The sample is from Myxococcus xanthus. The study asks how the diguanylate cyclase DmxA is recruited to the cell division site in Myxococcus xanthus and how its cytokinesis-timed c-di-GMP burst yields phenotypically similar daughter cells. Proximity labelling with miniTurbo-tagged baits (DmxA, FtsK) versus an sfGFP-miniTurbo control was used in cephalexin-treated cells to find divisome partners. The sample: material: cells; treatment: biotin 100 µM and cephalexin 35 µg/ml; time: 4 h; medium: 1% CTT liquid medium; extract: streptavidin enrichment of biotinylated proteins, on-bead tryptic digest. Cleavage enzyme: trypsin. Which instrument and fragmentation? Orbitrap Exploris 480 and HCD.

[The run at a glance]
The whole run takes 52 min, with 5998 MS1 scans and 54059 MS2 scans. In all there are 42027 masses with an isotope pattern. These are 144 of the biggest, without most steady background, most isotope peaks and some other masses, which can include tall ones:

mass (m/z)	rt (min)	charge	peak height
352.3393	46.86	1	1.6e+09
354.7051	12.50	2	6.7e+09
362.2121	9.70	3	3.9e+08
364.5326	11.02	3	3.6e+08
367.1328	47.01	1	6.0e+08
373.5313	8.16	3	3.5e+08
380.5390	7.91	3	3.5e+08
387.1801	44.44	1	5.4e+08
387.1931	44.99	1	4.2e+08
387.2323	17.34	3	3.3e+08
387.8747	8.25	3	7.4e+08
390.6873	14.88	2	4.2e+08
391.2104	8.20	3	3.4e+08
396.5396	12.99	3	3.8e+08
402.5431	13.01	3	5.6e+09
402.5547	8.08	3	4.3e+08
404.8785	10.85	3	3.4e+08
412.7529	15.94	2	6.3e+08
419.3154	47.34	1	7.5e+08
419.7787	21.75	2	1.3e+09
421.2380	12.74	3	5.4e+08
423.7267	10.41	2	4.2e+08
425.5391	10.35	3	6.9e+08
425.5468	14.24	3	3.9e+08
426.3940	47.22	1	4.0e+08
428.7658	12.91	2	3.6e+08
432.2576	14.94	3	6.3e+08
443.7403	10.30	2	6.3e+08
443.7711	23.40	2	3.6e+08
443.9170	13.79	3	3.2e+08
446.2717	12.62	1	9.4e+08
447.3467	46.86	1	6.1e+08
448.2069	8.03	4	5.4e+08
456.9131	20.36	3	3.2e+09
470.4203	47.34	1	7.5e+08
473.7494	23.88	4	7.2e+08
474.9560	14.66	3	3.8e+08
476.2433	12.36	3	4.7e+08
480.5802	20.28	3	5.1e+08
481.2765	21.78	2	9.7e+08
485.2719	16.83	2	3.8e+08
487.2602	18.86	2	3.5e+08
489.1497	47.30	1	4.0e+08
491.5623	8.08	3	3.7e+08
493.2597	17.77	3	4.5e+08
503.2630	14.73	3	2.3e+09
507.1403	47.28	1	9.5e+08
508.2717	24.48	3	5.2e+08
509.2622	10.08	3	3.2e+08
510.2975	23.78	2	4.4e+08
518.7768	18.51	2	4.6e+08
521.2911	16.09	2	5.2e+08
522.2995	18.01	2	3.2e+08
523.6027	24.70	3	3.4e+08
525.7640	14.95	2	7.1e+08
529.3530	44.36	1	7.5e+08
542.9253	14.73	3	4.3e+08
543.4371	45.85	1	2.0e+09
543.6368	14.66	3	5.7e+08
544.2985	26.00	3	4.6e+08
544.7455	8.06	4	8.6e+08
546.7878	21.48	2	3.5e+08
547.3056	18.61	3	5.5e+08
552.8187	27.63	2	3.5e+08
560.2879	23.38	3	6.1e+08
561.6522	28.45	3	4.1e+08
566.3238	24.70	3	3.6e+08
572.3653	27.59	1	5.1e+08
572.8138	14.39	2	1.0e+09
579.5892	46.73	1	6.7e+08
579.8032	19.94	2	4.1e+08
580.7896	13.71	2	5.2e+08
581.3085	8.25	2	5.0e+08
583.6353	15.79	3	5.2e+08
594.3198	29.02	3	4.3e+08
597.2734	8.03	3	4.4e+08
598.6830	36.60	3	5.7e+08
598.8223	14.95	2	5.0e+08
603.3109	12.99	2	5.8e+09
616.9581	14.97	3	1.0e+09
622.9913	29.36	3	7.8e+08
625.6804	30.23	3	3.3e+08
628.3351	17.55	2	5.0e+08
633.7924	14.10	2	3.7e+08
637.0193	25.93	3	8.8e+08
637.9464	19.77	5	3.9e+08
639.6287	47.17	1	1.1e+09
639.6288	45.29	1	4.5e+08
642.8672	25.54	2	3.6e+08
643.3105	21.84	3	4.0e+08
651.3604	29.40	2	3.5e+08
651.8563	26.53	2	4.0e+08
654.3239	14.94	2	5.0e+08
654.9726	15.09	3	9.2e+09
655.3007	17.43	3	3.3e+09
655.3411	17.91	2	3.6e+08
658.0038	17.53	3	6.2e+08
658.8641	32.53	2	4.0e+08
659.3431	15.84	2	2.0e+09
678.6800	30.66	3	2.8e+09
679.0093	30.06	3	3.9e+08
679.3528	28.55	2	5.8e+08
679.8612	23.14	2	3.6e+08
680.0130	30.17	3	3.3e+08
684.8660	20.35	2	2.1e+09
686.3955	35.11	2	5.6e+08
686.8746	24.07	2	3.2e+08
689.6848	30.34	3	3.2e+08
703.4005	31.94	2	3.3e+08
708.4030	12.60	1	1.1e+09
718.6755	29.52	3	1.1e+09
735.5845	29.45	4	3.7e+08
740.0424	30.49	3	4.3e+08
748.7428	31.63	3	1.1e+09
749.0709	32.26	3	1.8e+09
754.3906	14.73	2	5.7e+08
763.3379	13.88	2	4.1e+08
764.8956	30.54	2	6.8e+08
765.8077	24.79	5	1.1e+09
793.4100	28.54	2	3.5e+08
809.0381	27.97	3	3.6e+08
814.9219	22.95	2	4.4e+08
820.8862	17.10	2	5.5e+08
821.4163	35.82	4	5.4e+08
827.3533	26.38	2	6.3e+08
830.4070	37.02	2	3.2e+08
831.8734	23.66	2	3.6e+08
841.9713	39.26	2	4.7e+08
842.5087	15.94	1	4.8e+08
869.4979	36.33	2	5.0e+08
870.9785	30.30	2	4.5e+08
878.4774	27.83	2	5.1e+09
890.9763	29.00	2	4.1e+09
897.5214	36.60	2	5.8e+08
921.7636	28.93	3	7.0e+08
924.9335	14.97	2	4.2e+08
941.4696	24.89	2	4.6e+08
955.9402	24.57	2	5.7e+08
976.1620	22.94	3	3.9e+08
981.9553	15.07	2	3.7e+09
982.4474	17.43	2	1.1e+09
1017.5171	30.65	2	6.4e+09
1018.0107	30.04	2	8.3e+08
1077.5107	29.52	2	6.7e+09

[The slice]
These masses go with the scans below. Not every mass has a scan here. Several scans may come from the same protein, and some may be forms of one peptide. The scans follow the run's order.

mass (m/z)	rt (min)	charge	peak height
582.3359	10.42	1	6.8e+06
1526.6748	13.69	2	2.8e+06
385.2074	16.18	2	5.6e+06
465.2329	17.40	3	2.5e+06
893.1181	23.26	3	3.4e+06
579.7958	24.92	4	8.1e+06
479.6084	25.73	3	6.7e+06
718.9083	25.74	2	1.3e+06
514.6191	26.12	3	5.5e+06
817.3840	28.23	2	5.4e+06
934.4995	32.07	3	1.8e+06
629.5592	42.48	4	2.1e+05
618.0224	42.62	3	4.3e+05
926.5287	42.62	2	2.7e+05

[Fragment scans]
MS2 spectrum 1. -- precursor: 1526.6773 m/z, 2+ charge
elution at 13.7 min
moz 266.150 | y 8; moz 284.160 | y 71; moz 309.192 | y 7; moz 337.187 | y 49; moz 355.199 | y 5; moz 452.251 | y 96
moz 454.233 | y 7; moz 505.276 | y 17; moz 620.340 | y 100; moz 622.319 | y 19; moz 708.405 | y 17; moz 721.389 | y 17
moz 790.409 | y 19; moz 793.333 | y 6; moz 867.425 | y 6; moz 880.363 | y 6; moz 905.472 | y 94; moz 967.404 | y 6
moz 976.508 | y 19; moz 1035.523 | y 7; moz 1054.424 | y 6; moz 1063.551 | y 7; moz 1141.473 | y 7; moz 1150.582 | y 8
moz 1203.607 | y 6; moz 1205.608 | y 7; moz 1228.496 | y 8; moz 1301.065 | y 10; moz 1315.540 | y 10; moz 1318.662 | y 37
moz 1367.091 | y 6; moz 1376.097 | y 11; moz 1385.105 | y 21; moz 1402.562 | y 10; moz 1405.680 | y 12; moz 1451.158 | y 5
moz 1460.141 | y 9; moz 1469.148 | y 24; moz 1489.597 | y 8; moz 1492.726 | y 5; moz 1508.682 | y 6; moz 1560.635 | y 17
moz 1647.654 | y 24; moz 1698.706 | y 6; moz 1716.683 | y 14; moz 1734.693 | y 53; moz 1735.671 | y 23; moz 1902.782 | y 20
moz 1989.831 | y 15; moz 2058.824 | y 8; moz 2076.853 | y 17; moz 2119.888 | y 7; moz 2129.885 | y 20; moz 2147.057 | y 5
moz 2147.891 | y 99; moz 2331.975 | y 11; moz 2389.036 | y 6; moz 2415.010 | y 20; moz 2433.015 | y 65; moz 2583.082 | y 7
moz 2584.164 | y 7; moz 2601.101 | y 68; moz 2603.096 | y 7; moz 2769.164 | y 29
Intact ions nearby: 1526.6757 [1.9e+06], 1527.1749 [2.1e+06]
Putative peptide: unknown

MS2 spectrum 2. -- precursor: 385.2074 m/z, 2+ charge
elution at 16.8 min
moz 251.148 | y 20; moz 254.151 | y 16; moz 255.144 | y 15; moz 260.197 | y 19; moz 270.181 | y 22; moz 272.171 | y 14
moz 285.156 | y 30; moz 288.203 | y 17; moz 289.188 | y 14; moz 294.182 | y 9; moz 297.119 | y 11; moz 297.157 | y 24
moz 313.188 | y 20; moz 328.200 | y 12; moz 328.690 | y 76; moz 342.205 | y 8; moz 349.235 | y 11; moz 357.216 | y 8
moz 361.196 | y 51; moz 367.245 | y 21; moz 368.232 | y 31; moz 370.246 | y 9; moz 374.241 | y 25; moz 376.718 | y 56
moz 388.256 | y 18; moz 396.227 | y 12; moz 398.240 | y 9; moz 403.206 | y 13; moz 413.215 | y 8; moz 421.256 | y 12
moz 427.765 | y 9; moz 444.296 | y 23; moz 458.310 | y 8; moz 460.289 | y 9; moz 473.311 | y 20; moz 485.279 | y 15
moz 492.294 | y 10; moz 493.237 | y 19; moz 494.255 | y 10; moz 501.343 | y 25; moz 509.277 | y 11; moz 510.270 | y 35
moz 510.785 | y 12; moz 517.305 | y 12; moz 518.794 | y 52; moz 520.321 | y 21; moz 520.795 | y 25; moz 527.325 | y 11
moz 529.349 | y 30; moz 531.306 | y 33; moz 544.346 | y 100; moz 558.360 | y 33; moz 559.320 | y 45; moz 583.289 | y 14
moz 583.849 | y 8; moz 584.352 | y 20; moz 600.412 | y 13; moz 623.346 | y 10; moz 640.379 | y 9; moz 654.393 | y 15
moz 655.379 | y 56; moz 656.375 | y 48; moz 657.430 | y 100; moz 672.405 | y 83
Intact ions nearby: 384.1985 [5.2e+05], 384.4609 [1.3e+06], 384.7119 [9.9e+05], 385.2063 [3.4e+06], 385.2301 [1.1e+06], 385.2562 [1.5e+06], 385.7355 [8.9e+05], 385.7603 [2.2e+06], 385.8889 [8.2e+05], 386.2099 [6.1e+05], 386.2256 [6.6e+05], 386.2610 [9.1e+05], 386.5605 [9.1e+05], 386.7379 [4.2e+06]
Putative peptide: not identified

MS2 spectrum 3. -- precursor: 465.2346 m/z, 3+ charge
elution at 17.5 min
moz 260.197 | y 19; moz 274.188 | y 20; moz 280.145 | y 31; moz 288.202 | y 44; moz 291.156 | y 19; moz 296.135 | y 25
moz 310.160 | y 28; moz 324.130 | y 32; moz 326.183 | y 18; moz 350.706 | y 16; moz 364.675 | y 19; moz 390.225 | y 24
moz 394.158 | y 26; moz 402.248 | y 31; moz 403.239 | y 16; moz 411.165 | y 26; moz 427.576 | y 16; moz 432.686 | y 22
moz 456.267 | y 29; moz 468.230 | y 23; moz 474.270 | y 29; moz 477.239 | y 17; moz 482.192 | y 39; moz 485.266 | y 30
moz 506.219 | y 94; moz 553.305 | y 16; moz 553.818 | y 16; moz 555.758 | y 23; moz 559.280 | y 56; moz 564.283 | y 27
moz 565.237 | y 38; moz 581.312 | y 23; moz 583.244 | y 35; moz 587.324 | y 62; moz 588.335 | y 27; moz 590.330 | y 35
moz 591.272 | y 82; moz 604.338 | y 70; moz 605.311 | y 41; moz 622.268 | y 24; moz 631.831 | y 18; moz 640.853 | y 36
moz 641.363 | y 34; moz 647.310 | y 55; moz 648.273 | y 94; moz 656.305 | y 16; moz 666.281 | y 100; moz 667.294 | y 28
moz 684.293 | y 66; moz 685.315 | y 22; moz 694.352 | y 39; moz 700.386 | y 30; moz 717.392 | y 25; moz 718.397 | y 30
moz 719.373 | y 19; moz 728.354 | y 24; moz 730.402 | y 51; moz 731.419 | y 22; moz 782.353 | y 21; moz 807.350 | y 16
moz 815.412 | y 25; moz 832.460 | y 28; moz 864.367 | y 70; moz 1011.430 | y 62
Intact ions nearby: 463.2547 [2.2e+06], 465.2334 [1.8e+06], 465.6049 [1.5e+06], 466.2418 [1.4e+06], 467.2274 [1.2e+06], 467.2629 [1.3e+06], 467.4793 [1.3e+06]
Putative peptide: VIAVFGC[Carbamidomethyl]GGDRDK (confident)
From: UDP-N-acetylmuramoyl-L-alanyl-D-glutamate--2,6-diaminopimelate ligase (murE, A0AAE6KUS8)
Matched peaks: 647.310 y6+, 807.350 y7+, 864.367 y8+, 432.686 y8++, 1011.430 y9+, 506.219 y9++, 555.758 y10++, 591.272 y11++

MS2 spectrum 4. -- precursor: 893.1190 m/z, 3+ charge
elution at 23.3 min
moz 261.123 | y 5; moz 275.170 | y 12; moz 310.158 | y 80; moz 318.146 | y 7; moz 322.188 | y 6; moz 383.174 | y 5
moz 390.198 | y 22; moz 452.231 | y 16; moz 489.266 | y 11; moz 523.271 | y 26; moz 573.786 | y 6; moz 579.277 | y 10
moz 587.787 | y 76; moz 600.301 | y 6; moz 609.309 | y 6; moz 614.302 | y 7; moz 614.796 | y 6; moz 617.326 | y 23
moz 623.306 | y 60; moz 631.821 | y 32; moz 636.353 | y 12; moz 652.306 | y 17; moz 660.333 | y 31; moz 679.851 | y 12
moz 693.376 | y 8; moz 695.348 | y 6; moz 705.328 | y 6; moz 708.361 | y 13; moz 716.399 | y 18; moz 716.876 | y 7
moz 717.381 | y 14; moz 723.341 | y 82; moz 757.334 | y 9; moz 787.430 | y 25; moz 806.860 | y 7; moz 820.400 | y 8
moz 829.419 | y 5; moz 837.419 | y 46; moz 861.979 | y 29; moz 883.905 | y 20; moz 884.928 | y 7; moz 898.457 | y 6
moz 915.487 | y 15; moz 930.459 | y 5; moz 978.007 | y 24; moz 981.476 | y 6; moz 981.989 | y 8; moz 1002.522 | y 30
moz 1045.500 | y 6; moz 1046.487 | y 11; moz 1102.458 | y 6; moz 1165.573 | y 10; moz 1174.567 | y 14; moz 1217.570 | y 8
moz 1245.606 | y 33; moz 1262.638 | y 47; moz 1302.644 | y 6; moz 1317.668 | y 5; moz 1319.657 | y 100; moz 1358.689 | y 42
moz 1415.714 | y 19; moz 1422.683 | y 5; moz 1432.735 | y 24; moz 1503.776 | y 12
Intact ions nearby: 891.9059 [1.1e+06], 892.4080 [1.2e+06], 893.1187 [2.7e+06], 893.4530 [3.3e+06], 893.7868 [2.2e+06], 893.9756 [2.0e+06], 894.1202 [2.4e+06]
Putative peptide: AIHSDQAPK[Biotin]AIGPYSQAVQVDAGK (probable)
From: Protein DfrA (dfrA, O52178)
Matched peaks: 275.170 y3+, 390.198 y4+, 489.266 y5+, 617.326 y6+, 716.399 y7+, 787.430 y8+, 915.487 y9+, 1002.522 y10+, 1262.638 y12+, 631.821 y12++, 1319.657 y13+, 660.333 y13++, 1432.735 y14+, 716.876 y14++, 1503.776 y15+, 978.007 y17++, 322.188 b3+, 652.306 b6+, 723.341 b7+, 820.400 b8+, 1174.567 b9+, 587.787 b9++, 1245.606 b10+, 623.306 b10++, 1358.689 b11+, 679.851 b11++, 1415.714 b12+, 708.361 b12++, 981.476 b17++, 600.301 y6-NH3+, 898.457 y9-NH3+, 1302.644 y13-NH3+, 318.146 b6-NH3++, 705.328 b7-H2O+, 579.277 b9-NH3++, 614.302 b10-H2O++, 614.796 b10-NH3++, 829.419 b14-H2O++, 695.348 a7+, 261.123 internal PY, 452.231 internal PK[Biotin], 523.271 internal APK[Biotin], 636.353 internal PK[Biotin]AI, 693.376 internal PK[Biotin]AIG

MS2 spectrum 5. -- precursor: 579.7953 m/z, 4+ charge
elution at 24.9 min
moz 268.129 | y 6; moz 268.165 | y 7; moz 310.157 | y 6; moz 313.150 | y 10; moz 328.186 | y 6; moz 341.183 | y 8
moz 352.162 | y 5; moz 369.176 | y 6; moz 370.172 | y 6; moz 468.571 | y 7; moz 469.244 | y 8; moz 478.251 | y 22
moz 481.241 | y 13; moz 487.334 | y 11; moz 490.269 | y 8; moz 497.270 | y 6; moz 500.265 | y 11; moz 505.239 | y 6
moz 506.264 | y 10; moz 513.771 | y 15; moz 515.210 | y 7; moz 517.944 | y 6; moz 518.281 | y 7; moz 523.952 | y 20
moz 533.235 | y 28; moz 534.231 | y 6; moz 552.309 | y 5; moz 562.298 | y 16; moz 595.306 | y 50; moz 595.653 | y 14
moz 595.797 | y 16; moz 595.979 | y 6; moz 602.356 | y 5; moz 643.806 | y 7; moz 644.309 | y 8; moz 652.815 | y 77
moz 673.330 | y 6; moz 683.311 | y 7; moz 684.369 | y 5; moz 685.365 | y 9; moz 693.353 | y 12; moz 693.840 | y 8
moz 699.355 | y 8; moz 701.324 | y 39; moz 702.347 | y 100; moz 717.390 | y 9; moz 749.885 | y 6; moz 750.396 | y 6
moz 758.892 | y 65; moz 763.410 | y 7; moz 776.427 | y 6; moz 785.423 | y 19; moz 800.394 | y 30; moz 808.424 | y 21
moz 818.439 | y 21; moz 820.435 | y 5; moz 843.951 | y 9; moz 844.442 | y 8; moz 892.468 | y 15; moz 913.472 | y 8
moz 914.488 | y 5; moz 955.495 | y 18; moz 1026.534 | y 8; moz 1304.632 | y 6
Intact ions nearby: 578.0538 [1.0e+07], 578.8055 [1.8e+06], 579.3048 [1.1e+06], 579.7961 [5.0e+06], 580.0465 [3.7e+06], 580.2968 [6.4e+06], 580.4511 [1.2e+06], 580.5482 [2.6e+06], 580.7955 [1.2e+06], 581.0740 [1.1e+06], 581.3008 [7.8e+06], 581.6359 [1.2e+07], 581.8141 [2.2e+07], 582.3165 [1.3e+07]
Putative peptide: YGPSGAPAVLVDYAHTDDALKR (confident)
From: UDP-N-acetylmuramoyl-L-alanyl-D-glutamate--2,6-diaminopimelate ligase (murE, A0AAE6KUS8)
Matched peaks: 487.334 y4+, 602.356 y5+, 717.390 y6+, 818.439 y7+, 955.495 y8+, 478.251 y8++, 1026.534 y9+, 513.771 y9++, 595.306 y10++, 1304.632 y11+, 652.815 y11++, 702.347 y12++, 468.571 y12+++, 758.892 y13++, 506.264 y13+++, 808.424 y14++, 843.951 y15++, 892.468 y16++, 699.355 y20+++, 533.235 b6+, 701.324 b8+, 800.394 b9+, 913.472 b10+, 469.244 y8-H2O++, 643.806 y11-H2O++, 644.309 y11-NH3++, 693.353 y12-H2O++, 693.840 y12-NH3++, 749.885 y13-H2O++, 683.311 b8-H2O+, 505.239 a6+, 673.330 a8+, 268.165 internal PAV, 313.150 internal PSGA, 328.186 internal LVD, 481.241 internal PSGAPA

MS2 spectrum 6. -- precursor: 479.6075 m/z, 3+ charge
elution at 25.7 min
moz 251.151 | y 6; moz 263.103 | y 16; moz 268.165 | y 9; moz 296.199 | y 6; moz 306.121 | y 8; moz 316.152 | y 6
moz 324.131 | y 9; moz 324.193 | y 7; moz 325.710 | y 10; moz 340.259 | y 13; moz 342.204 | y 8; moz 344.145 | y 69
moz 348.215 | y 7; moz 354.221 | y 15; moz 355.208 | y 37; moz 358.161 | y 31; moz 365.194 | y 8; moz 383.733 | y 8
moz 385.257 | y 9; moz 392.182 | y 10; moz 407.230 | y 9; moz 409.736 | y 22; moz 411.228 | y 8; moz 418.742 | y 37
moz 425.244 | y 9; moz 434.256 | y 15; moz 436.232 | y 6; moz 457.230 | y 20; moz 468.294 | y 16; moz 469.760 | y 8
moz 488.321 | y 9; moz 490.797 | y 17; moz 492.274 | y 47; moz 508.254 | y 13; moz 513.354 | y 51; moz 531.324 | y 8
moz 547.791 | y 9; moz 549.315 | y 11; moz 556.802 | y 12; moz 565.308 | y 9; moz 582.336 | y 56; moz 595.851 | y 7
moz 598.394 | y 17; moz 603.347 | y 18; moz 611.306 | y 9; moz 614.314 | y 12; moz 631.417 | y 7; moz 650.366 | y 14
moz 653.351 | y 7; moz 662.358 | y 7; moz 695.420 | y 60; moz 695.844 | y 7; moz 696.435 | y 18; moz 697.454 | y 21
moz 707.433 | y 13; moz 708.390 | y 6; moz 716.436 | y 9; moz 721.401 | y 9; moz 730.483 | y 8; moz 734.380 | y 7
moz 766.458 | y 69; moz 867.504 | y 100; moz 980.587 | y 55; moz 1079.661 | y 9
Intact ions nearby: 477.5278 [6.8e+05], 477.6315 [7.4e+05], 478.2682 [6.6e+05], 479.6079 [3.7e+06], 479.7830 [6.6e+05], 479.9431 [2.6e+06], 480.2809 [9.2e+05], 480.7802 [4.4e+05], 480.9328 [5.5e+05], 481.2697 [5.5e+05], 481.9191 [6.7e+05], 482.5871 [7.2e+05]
Putative peptide: IDEVLTALNLHAK (confident)
From: ABC transporter, ATP-binding protein (MXAN_0554, Q1DEV0)
Matched peaks: 355.208 y3+, 468.294 y4+, 582.336 y5+, 695.420 y6+, 348.215 y6++, 766.458 y7+, 383.733 y7++, 867.504 y8+, 434.256 y8++, 980.587 y9+, 490.797 y9++, 1079.661 y10+, 358.161 b3+, 457.230 b4+, 565.308 y5-NH3+, 531.324 y10-H2O++, 595.851 y11-H2O++, 653.351 b6-H2O+, 251.151 internal LH, 324.193 internal EVL-H2O, 342.204 internal EVL, 344.145 internal DEV, 365.194 internal NLH, 436.232 internal NLHA

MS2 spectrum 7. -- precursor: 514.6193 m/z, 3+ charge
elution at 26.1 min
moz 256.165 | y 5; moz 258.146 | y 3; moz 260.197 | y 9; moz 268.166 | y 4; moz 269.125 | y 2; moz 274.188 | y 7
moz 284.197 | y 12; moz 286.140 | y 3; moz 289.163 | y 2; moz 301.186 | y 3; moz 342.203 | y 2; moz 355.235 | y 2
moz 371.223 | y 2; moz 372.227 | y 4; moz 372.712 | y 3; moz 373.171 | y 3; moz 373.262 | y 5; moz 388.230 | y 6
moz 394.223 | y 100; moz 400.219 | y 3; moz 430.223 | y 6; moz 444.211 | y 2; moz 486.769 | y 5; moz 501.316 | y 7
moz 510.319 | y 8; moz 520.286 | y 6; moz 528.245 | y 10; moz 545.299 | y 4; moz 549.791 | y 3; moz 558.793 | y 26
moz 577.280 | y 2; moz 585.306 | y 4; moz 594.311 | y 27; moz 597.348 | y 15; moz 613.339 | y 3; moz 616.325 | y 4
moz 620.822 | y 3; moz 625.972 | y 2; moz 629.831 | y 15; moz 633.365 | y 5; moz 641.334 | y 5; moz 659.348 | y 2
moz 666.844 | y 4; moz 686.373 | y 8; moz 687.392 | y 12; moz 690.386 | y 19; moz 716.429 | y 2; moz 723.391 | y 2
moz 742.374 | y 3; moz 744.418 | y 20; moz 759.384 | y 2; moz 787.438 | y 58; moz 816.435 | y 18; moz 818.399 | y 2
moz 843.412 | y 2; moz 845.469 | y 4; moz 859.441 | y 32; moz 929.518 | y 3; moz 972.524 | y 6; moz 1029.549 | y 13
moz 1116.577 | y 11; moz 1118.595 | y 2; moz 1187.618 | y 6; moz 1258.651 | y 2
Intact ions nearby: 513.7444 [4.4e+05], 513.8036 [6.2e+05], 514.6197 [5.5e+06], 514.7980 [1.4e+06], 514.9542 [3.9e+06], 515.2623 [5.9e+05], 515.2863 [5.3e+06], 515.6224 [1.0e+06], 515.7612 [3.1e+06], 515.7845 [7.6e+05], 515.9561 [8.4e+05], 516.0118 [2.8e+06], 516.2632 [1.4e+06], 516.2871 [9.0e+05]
Putative peptide: AVLAASGLDFSHVVR (confident)
From: Protein DfrA (dfrA, O52178)
Matched peaks: 274.188 y2+, 373.262 y3+, 510.319 y4+, 597.348 y5+, 744.418 y6+, 372.712 y6++, 859.441 y7+, 430.223 y7++, 972.524 y8+, 486.769 y8++, 1029.549 y9+, 1116.577 y10+, 558.793 y10++, 1187.618 y11+, 594.311 y11++, 1258.651 y12+, 629.831 y12++, 686.373 y13++, 284.197 b3+, 355.235 b4+, 585.306 b12++, 549.791 y10-H2O++, 620.822 y12-H2O++, 256.165 internal LAA, 258.146 internal SGL, 286.140 internal GLD, 373.171 internal SGLD
Apparently also in the isolation window: VLEWIVNR, 2+, precursor 514.80. Ions: 289.163 y2+, 342.203 b3+, 388.230 y3+, 501.316 y4+, 687.392 y5+, 816.435 y6+, 929.518 y7+

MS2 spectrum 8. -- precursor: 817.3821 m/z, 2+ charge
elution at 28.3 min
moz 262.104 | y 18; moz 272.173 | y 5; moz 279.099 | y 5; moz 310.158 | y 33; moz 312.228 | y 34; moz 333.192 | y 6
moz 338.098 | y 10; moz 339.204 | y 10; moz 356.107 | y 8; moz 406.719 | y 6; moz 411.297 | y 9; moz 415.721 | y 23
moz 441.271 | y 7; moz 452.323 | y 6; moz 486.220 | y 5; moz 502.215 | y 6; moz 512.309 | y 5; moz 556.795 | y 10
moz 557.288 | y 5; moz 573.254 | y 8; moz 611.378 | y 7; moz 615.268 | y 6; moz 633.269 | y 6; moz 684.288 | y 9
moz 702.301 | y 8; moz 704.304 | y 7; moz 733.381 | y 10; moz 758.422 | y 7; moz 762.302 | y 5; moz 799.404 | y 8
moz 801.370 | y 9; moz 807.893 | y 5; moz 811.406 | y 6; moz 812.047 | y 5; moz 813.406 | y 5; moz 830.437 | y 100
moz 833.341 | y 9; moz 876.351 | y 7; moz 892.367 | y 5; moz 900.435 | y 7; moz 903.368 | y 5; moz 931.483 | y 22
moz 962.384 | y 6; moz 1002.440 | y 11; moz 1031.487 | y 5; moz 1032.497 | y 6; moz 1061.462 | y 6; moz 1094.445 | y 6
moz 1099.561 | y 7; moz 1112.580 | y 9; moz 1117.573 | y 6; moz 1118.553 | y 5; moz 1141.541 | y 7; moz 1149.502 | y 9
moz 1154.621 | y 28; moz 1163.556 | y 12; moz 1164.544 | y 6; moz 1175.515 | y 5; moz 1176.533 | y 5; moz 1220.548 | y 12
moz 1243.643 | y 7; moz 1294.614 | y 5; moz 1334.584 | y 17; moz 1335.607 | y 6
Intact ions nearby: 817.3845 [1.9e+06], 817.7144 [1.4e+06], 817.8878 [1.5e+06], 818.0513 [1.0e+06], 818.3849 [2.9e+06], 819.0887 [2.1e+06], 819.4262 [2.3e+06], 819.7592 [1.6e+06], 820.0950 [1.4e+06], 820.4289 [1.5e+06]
Putative peptide: none found
Seems to contain ions of: SGSNEFHGSVFANWTPGTLEGTR, 3+, precursor 817.72. Ions: 733.381 y7+, 830.437 y8+, 931.483 y9+, 1149.502 b11+, 1334.584 b13+

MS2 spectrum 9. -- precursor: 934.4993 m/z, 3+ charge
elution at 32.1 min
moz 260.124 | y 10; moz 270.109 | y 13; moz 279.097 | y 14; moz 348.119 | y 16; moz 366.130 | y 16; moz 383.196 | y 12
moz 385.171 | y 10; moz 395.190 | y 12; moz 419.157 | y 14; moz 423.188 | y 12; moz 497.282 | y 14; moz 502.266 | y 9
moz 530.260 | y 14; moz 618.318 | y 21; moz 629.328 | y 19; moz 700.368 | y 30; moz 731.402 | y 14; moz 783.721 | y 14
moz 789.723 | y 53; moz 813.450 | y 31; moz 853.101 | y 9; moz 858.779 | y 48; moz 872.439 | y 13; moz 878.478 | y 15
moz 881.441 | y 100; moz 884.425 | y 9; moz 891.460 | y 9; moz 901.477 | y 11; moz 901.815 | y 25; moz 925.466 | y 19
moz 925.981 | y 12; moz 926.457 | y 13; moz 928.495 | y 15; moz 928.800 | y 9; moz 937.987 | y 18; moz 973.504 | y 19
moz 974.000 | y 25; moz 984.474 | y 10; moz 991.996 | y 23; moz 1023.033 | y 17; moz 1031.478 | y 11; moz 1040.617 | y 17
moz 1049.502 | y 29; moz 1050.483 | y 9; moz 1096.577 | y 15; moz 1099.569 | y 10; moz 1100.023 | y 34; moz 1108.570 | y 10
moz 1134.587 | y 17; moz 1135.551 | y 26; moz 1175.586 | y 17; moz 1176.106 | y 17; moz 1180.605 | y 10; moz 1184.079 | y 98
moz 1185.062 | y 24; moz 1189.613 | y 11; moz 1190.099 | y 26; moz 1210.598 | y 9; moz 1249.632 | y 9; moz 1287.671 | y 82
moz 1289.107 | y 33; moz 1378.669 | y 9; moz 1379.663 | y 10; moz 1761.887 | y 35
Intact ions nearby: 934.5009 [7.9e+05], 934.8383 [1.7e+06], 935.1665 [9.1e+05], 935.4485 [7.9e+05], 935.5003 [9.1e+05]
Putative peptide: VKPGDLFVAIPGTKEDGAQFIGEAVSR (probable)
From: UDP-N-acetylmuramoyl-L-alanyl-D-glutamate--2,6-diaminopimelate ligase (murE, A0AAE6KUS8)
Matched peaks: 618.318 y6+, 731.402 y7+, 878.478 y8+, 1134.587 y11+, 1249.632 y12+, 1378.669 y13+, 1761.887 y17+, 881.441 y17++, 937.987 y18++, 973.504 y19++, 1023.033 y20++, 1096.577 y21++, 1287.671 y25++, 858.779 y25+++, 901.477 y26+++, 1040.617 b10+, 872.439 y17-H2O++, 928.495 precursor-H2O+++, 270.109 internal PGD, 383.196 internal PGDL, 530.260 internal PGDLF, 629.328 internal PGDLFV, 901.815 y26+++ 13C, 974.000 y19++ 13C, 1379.663 y13+ 13C

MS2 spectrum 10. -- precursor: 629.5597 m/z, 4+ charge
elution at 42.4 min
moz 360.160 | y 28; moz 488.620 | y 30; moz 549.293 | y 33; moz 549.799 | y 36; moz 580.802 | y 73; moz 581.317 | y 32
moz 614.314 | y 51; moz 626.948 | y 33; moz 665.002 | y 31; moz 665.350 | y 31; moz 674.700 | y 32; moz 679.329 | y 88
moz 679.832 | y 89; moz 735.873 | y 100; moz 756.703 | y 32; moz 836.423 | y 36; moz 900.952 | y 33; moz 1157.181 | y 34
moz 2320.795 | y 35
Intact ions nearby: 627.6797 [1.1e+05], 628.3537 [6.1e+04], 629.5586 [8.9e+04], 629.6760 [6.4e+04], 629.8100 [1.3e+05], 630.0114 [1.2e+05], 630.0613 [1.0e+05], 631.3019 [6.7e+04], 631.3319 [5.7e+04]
Putative peptide: EMVEAGVETVIMEVSSHALAQER (possible)
From: UDP-N-acetylmuramoyl-L-alanyl-D-glutamate--2,6-diaminopimelate ligase (murE, A0AAE6KUS8), if the peptide is right
Matched peaks: 549.293 y10++, 679.329 y12++, 735.873 y13++, 360.160 b3+, 549.799 y10++ 13C, 679.832 y12++ 13C

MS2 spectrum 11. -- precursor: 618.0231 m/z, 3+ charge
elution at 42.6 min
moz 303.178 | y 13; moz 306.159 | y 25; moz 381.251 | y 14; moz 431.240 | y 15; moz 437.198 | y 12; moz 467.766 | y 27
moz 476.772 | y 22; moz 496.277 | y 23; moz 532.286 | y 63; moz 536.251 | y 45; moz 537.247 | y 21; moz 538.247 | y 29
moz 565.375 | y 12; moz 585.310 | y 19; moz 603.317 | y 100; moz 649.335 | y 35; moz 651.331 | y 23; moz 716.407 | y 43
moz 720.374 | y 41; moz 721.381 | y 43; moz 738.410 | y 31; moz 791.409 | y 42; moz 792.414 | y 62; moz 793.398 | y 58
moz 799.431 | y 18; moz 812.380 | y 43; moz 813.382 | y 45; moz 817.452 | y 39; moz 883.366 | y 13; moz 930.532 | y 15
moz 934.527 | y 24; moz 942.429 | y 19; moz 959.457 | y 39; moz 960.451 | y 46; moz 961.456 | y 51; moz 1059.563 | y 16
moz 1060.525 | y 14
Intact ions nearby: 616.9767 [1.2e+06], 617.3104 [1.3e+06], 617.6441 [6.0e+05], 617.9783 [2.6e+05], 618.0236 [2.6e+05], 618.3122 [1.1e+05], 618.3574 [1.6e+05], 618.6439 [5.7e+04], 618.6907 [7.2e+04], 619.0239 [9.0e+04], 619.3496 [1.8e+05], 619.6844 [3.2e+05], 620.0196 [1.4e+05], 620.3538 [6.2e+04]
Putative peptide: LAPVLADLELTLATQAGR (confident)
From: Exodeoxyribonuclease 7 large subunit (xseA, A0A7Y4ID35)
Matched peaks: 303.178 y3+, 431.240 y4+, 532.286 y5+, 603.317 y6+, 716.407 y7+, 817.452 y8+, 930.532 y9+, 1059.563 y10+, 381.251 b4+, 565.375 b6+, 585.310 y6-H2O+, 799.431 y8-H2O+, 496.277 internal PVLAD
Apparently also in the isolation window: APANLTEDFVAALTEMR, 3+, precursor 616.98. Ions: 306.159 y2+, 536.251 y4+, 649.335 y5+, 720.374 y6+, 791.409 y7+, 812.380 b8+

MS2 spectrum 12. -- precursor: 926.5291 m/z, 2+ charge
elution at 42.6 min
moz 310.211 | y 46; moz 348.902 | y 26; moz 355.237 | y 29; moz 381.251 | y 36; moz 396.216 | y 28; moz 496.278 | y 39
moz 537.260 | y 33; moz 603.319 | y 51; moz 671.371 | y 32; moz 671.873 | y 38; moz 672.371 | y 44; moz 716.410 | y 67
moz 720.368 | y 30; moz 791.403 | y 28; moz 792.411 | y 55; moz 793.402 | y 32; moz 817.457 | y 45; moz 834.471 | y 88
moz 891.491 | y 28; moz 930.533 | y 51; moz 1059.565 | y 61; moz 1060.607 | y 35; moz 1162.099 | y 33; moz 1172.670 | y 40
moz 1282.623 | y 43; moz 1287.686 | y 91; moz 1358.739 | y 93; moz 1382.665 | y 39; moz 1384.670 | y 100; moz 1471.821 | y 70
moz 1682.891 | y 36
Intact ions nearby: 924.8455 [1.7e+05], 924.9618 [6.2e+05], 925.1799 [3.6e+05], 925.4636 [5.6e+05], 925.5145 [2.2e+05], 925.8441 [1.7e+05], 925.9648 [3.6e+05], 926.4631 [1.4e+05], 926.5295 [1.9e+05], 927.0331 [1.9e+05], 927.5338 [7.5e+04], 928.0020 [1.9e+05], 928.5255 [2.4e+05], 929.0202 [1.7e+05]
Same neutral mass as scan 11, at another charge and at about the same time. Recurring here: that scan's b4+, y6+, y7+, y8+, y9+ and y10+.
Putative peptide: LAPVLADLELTLATQAGR (confident)
From: Exodeoxyribonuclease 7 large subunit (xseA, A0A7Y4ID35)
Matched peaks: 603.319 y6+, 716.410 y7+, 817.457 y8+, 930.533 y9+, 1059.565 y10+, 1172.670 y11+, 1287.686 y12+, 1358.739 y13+, 1471.821 y14+, 834.471 y16++, 381.251 b4+, 310.211 internal PVL, 496.278 internal PVLAD

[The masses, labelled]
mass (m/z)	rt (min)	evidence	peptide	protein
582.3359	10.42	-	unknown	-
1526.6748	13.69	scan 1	unknown	-
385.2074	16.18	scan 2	unknown	-
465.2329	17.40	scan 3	VIAVFGC[Carbamidomethyl]GGDRDK	murE
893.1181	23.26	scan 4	AIHSDQAPK[Biotin]AIGPYSQAVQVDAGK	dfrA
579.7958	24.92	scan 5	YGPSGAPAVLVDYAHTDDALKR	murE
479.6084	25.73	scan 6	IDEVLTALNLHAK	ABC transporter, ATP-binding protein (Q1DEV0)
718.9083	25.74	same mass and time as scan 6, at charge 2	IDEVLTALNLHAK	ABC transporter, ATP-binding protein (Q1DEV0)
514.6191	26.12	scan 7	AVLAASGLDFSHVVR	dfrA
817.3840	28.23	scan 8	unknown	-
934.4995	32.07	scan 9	VKPGDLFVAIPGTKEDGAQFIGEAVSR	murE
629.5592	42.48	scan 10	EMVEAGVETVIMEVSSHALAQER (uncertain)	murE, if the peptide is right
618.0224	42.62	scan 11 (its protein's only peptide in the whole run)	LAPVLADLELTLATQAGR	xseA (rests on one peptide)
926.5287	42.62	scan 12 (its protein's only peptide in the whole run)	LAPVLADLELTLATQAGR	xseA (rests on one peptide)

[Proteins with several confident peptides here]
- Scans 3, 5 and 9: 3 peptides of UDP-N-acetylmuramoyl-L-alanyl-D-glutamate--2,6-diaminopimelate ligase (murE, A0AAE6KUS8). These scans cover residues 34-60, 342-363 and 376-388 of its 507 residues. Scan 10 may belong here too.
- Scans 4 and 7: 2 peptides of Protein DfrA (dfrA, O52178). These scans cover residues 8-31 and 66-80 of its 131 residues.